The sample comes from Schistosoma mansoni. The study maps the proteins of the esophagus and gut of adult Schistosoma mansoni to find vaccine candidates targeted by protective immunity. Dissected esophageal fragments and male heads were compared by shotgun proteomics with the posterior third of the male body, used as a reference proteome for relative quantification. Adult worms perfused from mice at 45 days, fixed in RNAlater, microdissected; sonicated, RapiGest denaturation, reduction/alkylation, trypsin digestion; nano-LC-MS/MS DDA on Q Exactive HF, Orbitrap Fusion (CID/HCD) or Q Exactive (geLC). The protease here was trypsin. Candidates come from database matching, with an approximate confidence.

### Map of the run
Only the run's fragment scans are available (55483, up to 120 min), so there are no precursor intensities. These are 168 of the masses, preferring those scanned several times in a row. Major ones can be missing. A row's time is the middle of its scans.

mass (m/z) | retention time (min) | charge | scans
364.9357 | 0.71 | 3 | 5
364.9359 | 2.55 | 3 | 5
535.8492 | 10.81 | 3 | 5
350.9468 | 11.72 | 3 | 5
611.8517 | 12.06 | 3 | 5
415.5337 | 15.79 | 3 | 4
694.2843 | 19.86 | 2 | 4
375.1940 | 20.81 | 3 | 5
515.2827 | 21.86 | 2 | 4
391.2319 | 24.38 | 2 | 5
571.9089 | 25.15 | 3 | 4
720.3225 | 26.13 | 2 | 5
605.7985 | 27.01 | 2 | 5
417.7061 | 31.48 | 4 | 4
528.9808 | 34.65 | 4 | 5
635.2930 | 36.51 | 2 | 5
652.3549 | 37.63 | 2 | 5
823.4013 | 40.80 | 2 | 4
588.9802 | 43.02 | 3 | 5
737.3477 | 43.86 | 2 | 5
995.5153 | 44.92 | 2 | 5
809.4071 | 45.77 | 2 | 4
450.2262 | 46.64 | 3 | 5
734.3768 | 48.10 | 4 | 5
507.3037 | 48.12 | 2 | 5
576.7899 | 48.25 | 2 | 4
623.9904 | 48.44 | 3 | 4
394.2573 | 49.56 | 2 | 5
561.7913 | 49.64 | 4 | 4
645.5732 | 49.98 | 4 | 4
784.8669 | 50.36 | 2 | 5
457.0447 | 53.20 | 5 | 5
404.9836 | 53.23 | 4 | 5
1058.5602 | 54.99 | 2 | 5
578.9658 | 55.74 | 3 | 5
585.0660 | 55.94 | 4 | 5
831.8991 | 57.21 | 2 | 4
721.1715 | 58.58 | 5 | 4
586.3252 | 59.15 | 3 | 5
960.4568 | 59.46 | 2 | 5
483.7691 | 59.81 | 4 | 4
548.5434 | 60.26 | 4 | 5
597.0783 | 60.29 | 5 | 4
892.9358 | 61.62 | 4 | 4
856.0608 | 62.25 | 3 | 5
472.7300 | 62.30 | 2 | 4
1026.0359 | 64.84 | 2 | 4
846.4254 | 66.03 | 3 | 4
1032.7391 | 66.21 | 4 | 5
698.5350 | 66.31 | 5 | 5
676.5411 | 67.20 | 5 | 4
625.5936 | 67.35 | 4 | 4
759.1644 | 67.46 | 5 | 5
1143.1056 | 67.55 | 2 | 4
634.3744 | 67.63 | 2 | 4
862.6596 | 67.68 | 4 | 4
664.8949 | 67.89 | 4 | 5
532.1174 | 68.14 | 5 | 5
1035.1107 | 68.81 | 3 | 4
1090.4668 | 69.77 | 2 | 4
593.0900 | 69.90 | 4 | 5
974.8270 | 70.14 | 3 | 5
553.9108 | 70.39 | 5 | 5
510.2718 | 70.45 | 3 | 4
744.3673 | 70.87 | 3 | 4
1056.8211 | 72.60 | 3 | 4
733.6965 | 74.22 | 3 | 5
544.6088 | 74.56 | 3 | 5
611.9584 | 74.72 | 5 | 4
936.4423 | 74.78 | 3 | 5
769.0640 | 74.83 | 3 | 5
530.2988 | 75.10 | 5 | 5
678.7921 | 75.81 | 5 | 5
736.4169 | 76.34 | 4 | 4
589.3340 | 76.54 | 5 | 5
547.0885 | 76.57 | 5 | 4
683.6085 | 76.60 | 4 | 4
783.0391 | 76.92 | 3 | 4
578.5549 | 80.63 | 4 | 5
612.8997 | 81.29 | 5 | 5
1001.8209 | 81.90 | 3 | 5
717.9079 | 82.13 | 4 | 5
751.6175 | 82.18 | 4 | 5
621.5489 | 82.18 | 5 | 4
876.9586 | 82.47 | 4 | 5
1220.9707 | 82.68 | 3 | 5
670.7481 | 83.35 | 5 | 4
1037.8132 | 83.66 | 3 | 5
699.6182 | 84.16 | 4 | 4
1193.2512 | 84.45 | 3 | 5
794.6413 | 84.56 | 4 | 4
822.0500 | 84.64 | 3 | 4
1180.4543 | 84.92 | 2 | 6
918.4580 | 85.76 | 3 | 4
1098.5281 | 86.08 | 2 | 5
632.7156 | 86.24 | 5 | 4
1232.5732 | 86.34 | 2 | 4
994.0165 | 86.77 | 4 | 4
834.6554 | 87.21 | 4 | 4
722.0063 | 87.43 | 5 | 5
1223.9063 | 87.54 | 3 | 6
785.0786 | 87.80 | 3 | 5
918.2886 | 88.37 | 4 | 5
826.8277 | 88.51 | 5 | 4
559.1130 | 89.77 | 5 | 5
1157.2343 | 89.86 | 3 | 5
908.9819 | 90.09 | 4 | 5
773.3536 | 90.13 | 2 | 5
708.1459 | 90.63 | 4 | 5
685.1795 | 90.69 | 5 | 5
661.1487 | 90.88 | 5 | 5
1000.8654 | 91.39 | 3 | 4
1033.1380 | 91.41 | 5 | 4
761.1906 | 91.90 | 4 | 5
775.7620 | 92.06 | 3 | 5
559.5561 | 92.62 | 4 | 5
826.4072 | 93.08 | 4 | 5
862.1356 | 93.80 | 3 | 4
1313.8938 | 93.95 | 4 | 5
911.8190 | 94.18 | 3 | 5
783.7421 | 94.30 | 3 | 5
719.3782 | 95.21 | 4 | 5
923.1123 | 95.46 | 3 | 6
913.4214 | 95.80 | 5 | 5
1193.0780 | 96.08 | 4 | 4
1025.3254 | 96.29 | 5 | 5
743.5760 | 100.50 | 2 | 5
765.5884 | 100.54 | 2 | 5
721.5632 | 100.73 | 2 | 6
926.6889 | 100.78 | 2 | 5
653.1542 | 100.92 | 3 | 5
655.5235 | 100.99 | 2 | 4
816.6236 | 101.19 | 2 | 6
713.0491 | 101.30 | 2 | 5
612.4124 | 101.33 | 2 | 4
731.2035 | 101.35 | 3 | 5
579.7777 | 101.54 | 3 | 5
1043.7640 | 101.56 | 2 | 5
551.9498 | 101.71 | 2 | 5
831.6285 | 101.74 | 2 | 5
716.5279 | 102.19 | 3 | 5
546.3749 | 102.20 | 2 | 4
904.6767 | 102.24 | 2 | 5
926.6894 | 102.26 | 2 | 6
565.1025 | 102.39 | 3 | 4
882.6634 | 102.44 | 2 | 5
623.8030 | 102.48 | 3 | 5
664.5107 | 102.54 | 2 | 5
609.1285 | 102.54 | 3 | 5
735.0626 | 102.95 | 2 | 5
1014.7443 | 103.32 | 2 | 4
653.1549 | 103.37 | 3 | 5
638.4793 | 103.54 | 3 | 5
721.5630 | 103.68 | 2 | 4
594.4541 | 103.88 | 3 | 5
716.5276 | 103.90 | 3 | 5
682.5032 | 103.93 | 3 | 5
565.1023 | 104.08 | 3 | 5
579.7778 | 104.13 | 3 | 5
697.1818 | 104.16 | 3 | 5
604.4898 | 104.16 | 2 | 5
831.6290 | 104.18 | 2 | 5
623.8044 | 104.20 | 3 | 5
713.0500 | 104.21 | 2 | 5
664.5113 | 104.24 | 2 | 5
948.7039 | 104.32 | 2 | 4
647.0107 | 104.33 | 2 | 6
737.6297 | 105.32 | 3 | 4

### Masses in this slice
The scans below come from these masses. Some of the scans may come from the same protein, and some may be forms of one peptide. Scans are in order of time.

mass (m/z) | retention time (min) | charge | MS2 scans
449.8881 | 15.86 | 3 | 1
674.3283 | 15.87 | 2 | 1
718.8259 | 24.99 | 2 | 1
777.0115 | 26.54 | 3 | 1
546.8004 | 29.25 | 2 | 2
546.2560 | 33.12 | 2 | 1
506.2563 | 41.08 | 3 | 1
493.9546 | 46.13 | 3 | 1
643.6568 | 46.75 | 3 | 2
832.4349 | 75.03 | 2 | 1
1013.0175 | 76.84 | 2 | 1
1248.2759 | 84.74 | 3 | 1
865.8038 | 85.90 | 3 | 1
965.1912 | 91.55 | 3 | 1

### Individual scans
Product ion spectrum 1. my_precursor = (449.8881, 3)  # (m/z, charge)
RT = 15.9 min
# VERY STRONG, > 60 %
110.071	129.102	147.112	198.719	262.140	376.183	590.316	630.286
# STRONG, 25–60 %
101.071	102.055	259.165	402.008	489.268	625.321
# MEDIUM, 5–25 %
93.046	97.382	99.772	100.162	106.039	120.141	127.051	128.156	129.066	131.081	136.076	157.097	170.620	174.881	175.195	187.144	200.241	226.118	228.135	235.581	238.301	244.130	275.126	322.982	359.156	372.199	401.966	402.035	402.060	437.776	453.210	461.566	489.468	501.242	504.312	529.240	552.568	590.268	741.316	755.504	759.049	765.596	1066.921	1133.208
Interpretation: TNREEQTINDK
Confidence in the match: 0.99
Other contenders: nothing close
Source protein: NCK-associated protein 1 (A0A3Q0KBH0)
Assigned peaks:
- Q immonium, 101.071
- E immonium, 102.055
- y1-H2O, 129.102
- y1, 147.112
- y2-H2O, 244.130
- y2, 262.140
- y3-NH3, 359.156
- b3, 372.199
- y3, 376.183
- y4, 489.268
- b4, 501.242
- internal NREE, 529.240
- y5, 590.316
- b5, 630.286
- b6-NH3, 741.316

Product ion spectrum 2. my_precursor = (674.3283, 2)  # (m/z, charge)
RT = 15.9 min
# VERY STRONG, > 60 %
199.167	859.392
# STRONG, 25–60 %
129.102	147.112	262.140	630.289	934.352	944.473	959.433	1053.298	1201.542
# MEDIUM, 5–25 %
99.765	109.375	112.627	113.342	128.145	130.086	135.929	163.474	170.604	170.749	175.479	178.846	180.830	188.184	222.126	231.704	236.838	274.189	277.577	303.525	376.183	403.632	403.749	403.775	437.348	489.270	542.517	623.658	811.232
The same neutral mass as scan 1, at another charge and at about the same time. Shared peaks include scan 1's b5, y1, y2, y3 and y4.
Interpretation: TNREEQTINDK
Confidence in the match: 0.99
Other contenders: nothing close
Source protein: NCK-associated protein 1 (A0A3Q0KBH0)
Assigned peaks:
- y1-H2O, 129.102
- y1-NH3, 130.086
- y1, 147.112
- y2, 262.140
- y3, 376.183
- y4, 489.270
- b5, 630.289
- b7, 859.392
- y8-NH3, 959.433
- b10, 1201.542

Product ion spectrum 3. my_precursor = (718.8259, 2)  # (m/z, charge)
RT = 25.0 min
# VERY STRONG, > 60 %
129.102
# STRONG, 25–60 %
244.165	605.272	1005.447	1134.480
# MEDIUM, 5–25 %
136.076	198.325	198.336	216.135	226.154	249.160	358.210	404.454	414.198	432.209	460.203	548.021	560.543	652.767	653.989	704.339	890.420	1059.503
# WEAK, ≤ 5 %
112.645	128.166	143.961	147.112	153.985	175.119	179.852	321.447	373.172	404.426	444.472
Interpretation: SSKEDWVC(cam)SNPK
Confidence in the match: 0.99
Other contenders: nothing close
Source protein: Zinc finger Ran-binding domain-containing protein 2 (G4M1D1)
Assigned peaks:
- y1-H2O, 129.102
- y1, 147.112
- internal SK, 216.135
- y2-H2O, 226.154
- y2, 244.165
- y3, 358.210
- internal KED, 373.172
- b4-H2O, 414.198
- b4, 432.209
- internal SKED, 460.203
- y5, 605.272
- y6, 704.339
- y7, 890.420
- y8, 1005.447
- y9, 1134.480

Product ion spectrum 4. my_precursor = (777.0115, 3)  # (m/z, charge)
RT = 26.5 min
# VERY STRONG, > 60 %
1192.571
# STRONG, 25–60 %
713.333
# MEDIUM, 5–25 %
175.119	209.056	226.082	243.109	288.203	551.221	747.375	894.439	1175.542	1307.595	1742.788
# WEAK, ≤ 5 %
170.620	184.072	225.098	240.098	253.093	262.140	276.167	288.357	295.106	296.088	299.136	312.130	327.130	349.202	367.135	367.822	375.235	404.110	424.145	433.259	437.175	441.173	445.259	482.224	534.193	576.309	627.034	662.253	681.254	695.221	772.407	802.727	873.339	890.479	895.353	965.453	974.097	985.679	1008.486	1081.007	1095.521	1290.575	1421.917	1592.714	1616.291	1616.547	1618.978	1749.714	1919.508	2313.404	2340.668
Interpretation: NQSEQPSNHDPSNFGNNSVTR
Confidence in the match: 0.99
Other contenders: nothing close
Source protein: Zinc finger Ran-binding domain-containing protein 2 (G4M1D1)
Assigned peaks:
- y1, 175.119
- b2-H2O, 225.098
- b2-NH3, 226.082
- b2, 243.109
- internal HD, 253.093
- y2, 276.167
- internal PSN, 299.136
- b3-H2O, 312.130
- internal NHD, 367.135
- y3, 375.235
- internal HDPS, 437.175
- b4-H2O, 441.173
- internal PSNHD, 551.221
- y5, 576.309
- y7, 747.375
- y8, 894.439
- y9, 1008.486
- y10, 1095.521
- y11-NH3, 1175.542
- y11, 1192.571
- y12-NH3, 1290.575
- y12, 1307.595
- y16, 1742.788

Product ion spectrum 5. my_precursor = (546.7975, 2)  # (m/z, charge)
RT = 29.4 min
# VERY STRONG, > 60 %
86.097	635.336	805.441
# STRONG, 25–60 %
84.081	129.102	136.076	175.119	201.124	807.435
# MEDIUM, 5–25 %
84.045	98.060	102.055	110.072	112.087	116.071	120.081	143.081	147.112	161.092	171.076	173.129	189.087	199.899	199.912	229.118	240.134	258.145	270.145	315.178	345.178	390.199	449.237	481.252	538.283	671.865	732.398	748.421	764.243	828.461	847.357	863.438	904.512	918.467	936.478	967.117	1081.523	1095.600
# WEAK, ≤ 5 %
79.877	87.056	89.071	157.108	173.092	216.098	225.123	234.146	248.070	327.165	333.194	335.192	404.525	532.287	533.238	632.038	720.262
Interpretation: STVGISVNTSK
Confidence in the match: 0.99
Other contenders: nothing close
Source protein: Putative nuclear lim interactor-interacting factor (Nli-interacting factor) (Nli-if) (A0A3Q0KQF6)
Assigned peaks:
- K-NH3 immonium, 84.081
- L/I immonium, 86.097
- N immonium, 87.056
- y1-H2O, 129.102
- y1, 147.112
- a2, 161.092
- b2-H2O, 171.076
- internal TV-CO, 173.129
- b2, 189.087
- internal TV, 201.124
- internal NT, 216.098
- y2, 234.146
- internal TVG-H2O, 240.134
- internal TVG, 258.145
- b3-H2O, 270.145
- b4-H2O, 327.165
- y3, 335.192
- b4, 345.178
- y4, 449.237
- prec-NH3++, 538.283
- y6, 635.336
- y7, 748.421
- y8, 805.441
- y9, 904.512

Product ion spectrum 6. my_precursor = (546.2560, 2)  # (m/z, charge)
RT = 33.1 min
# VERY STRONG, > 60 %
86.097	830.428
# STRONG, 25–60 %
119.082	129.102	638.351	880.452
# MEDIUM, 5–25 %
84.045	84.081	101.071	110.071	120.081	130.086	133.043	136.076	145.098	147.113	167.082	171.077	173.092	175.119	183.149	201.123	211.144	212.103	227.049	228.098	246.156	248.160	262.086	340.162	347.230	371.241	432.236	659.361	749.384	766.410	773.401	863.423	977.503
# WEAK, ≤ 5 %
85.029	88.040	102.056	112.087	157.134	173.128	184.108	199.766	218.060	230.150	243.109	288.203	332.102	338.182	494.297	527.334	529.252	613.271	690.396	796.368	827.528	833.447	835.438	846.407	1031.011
Interpretation: TC(cam)GNINWAR
Confidence in the match: 0.99
Other contenders: nothing close
Source protein: Zinc finger Ran-binding domain-containing protein 2 (G4M1D1)
Assigned peaks:
- L/I immonium, 86.097
- R-NH3 immonium, 112.087
- C(cam) immonium, 133.043
- y1, 175.119
- y2, 246.156
- b2, 262.086
- internal C(cam)GN, 332.102
- y3, 432.236
- y4-NH3, 529.252
- y5, 659.361
- y6, 773.401
- y7, 830.428

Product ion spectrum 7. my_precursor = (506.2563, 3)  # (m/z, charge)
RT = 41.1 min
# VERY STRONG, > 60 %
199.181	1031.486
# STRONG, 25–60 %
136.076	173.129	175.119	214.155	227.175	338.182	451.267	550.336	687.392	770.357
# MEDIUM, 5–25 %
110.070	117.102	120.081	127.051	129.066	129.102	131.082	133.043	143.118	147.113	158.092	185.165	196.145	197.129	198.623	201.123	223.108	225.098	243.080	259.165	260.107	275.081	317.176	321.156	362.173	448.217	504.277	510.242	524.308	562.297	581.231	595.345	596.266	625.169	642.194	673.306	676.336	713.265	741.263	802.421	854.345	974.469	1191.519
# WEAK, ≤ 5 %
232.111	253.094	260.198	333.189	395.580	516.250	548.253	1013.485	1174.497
Interpretation: LLVC(cam)GGDDHVIYR
Confidence in the match: 0.99
Other contenders: nothing close
Source protein: Serine-threonine kinase receptor-associated protein (C4QMI1)
Assigned peaks:
- H immonium, 110.070
- C(cam) immonium, 133.043
- Y immonium, 136.076
- y1-NH3, 158.092
- y1, 175.119
- a2, 199.181
- internal DH-CO, 225.098
- b2, 227.175
- internal VC(cam)-CO, 232.111
- internal DH, 253.094
- internal VC(cam), 260.107
- internal C(cam)GG, 275.081
- y2-NH3, 321.156
- y2, 338.182
- y3, 451.267
- y9++, 516.250
- y4, 550.336
- y10++, 596.266
- y5, 687.392
- y6, 802.421
- y8, 974.469
- y9-H2O, 1013.485
- y9, 1031.486
- y10-NH3, 1174.497
- y10, 1191.519

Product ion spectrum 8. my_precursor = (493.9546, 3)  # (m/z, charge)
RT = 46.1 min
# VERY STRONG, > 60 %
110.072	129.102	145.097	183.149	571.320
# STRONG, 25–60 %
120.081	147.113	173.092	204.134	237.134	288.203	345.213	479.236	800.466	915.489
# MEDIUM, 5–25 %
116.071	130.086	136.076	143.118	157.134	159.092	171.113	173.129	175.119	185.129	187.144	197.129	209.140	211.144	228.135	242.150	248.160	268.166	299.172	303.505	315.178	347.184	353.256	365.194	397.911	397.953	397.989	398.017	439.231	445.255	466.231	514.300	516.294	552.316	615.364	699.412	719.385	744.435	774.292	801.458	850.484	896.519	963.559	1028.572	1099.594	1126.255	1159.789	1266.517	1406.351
Interpretation: PIGIALDTKGPEIR
Confidence in the match: 0.90
Other contenders: nothing close
Source protein: Pyruvate kinase (A0A3Q0KH21)
Assigned peaks:
- y1, 175.119
- a2, 183.149
- b2, 211.144
- internal GIA, 242.150
- b3, 268.166
- y2, 288.203
- y4, 514.300
- y5, 571.320
- y6, 699.412
- y7, 800.466
- y8, 915.489
- y9, 1028.572

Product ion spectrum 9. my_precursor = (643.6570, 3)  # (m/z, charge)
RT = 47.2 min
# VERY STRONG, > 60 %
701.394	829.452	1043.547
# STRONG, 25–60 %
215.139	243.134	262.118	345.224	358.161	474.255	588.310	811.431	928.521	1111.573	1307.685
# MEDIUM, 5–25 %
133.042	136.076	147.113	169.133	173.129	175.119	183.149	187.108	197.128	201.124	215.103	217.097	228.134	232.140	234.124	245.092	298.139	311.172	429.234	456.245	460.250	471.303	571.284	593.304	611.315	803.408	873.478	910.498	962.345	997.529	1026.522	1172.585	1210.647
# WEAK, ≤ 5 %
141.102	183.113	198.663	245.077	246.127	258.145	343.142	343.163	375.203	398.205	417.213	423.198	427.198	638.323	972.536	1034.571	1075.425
Interpretation: FNLSC(cam)PVNSVSLHPTEK
Confidence in the match: 0.99
Other contenders: nothing close
Source protein: Serine-threonine kinase receptor-associated protein (C4QMI1)
Assigned peaks:
- C(cam) immonium, 133.042
- y1, 147.113
- a2, 234.124
- b2-NH3, 245.092
- y2-H2O, 258.145
- b2, 262.118
- internal PVN, 311.172
- b3, 375.203
- internal PVNS, 398.205
- y4-H2O, 456.245
- y4, 474.255
- y5-H2O, 593.304
- y5, 611.315
- y7, 811.431
- y8, 910.498
- y9, 997.529
- y10, 1111.573
- y11, 1210.647
- y12, 1307.685
Probable second peptide in the scan: LEDVQLQDLGR (2+, m/z 643.34): y1 175.119, y2 232.140, b2 243.134, y3 345.224, b3 358.161, y4 460.250, y5 588.310, y6 701.394, y7 829.452, y8 928.521, y9 1043.547, y10 1172.585

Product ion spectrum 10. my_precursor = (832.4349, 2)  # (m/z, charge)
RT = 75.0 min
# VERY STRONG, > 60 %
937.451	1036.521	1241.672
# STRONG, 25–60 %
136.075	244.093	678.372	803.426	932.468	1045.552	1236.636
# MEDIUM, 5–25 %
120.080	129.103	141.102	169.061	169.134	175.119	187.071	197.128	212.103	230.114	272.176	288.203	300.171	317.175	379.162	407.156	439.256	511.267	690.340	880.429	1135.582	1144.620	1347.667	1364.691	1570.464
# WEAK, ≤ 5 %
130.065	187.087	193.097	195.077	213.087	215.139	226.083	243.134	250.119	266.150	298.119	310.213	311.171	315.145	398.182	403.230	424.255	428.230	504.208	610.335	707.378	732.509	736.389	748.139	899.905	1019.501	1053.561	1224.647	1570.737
Interpretation: LWQTVVGSDFGLWR
Confidence in the match: 0.98
Other contenders: nothing close
Source protein: Serine-threonine kinase receptor-associated protein (C4QMI1)
Assigned peaks:
- F immonium, 120.080
- y1, 175.119
- a2, 272.176
- b2, 300.171
- internal GSDF, 407.156
- b3, 428.230
- b4-H2O, 511.267
- b5-H2O, 610.335
- y5, 678.372
- y7, 880.429
- y8, 937.451
- y9-NH3, 1019.501
- y9, 1036.521
- y10, 1135.582
- y11, 1236.636
- y12-NH3, 1347.667
- y12, 1364.691

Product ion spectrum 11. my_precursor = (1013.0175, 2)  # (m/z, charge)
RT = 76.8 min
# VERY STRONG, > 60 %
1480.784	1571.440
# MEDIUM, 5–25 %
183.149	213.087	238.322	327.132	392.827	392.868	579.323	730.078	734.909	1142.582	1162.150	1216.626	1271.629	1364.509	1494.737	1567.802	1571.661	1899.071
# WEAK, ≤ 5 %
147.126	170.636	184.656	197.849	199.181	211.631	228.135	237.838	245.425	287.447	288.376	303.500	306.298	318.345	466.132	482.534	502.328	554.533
Interpretation: ETNLSPIQSTLFDFSGIR
Confidence in the match: 0.60
Other contenders: nothing close
Source protein: NCK-associated protein 1 (A0A3Q0KBH0), if the peptide is right
Assigned peaks:
- b2-H2O, 213.087
- b3-H2O, 327.132
- y5, 579.323
- y10, 1142.582
- y13, 1480.784
- y14, 1567.802

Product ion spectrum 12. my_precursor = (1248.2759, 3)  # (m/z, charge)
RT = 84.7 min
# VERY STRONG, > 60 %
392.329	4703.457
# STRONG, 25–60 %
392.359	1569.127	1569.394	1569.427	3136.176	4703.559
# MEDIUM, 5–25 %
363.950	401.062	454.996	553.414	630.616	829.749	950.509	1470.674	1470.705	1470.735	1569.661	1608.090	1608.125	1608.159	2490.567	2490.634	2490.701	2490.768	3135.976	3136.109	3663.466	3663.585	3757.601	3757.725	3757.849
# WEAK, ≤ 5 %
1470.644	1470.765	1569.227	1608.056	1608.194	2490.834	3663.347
Interpretation: unknown

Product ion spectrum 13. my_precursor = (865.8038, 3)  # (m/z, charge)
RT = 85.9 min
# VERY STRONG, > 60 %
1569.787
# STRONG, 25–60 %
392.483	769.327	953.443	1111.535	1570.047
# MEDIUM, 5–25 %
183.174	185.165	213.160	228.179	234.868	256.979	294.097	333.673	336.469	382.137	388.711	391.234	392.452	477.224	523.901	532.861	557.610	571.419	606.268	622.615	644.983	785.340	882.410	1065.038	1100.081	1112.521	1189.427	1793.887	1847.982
Interpretation: LVLSPPPVPLSLEAASAAIYEAAC(cam)R
Confidence in the match: 0.90
Other contenders: nothing close
Source protein: Putative nuclear lim interactor-interacting factor (Nli-interacting factor) (Nli-if) (A0A3Q0KQF6)
Assigned peaks:
- a2, 185.165
- b2, 213.160
- internal PPPV, 391.234
- y4, 477.224
- y5, 606.268
- y6, 769.327
- y7, 882.410
- y8, 953.443
- y10, 1111.535

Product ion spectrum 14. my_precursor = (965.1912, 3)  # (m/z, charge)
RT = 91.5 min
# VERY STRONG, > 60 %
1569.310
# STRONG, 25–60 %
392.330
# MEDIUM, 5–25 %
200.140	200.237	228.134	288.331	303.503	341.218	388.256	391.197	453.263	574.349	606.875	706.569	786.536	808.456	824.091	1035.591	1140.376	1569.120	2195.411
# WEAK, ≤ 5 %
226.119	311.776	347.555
Interpretation: NLIINYIPTSITDADLTNLFSSVGAIK
Confidence in the match: 0.60
Other contenders: nothing close
Source protein: Elav (Embryonic lethal, abnormal vision,drosophila)-like protein (A0A3Q0KTK6), if the peptide is right
Assigned peaks:
- a2, 200.140
- b2, 228.134
- b3, 341.218
- y4, 388.256
- internal INY, 391.197
- y8, 808.456
- y10, 1035.591

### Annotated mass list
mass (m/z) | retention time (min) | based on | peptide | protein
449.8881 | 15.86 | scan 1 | TNREEQTINDK | NCK-associated protein 1 (A0A3Q0KBH0)
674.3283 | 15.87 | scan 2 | TNREEQTINDK | NCK-associated protein 1 (A0A3Q0KBH0)
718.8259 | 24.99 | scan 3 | SSKEDWVC(cam)SNPK | Zinc finger Ran-binding domain-containing protein 2 (G4M1D1)
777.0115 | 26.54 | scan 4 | NQSEQPSNHDPSNFGNNSVTR | Zinc finger Ran-binding domain-containing protein 2 (G4M1D1)
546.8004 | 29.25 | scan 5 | STVGISVNTSK | Putative nuclear lim interactor-interacting factor (Nli-interacting factor) (Nli-if) (A0A3Q0KQF6)
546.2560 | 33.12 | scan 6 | TC(cam)GNINWAR | Zinc finger Ran-binding domain-containing protein 2 (G4M1D1)
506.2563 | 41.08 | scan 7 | LLVC(cam)GGDDHVIYR | Serine-threonine kinase receptor-associated protein (C4QMI1)
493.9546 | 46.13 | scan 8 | PIGIALDTKGPEIR | Pyruvate kinase (A0A3Q0KH21)
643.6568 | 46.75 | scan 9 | FNLSC(cam)PVNSVSLHPTEK | Serine-threonine kinase receptor-associated protein (C4QMI1)
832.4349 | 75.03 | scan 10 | LWQTVVGSDFGLWR | Serine-threonine kinase receptor-associated protein (C4QMI1)
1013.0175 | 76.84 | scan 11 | ETNLSPIQSTLFDFSGIR (uncertain) | NCK-associated protein 1 (A0A3Q0KBH0), if the peptide is right
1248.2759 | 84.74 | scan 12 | not assigned | -
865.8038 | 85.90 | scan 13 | LVLSPPPVPLSLEAASAAIYEAAC(cam)R | Putative nuclear lim interactor-interacting factor (Nli-interacting factor) (Nli-if) (A0A3Q0KQF6)
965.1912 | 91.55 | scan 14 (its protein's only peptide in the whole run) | NLIINYIPTSITDADLTNLFSSVGAIK (uncertain) | Elav (Embryonic lethal, abnormal vision,drosophila)-like protein (A0A3Q0KTK6), if the peptide is right (rests on one peptide)

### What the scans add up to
- Scans 3, 4 and 6: 3 peptides of Zinc finger Ran-binding domain-containing protein 2 (G4M1D1). These scans cover residues 4-15, 67-75 and 132-152 of its 287 residues.
- Scans 5 and 13: 2 peptides of Putative nuclear lim interactor-interacting factor (Nli-interacting factor) (Nli-if) (A0A3Q0KQF6). These scans cover residues 61-85 and 294-304 of its 656 residues.
- Scans 7, 9 and 10: 3 peptides of Serine-threonine kinase receptor-associated protein (C4QMI1). These scans cover residues 243-272 and 314-327 of its 366 residues.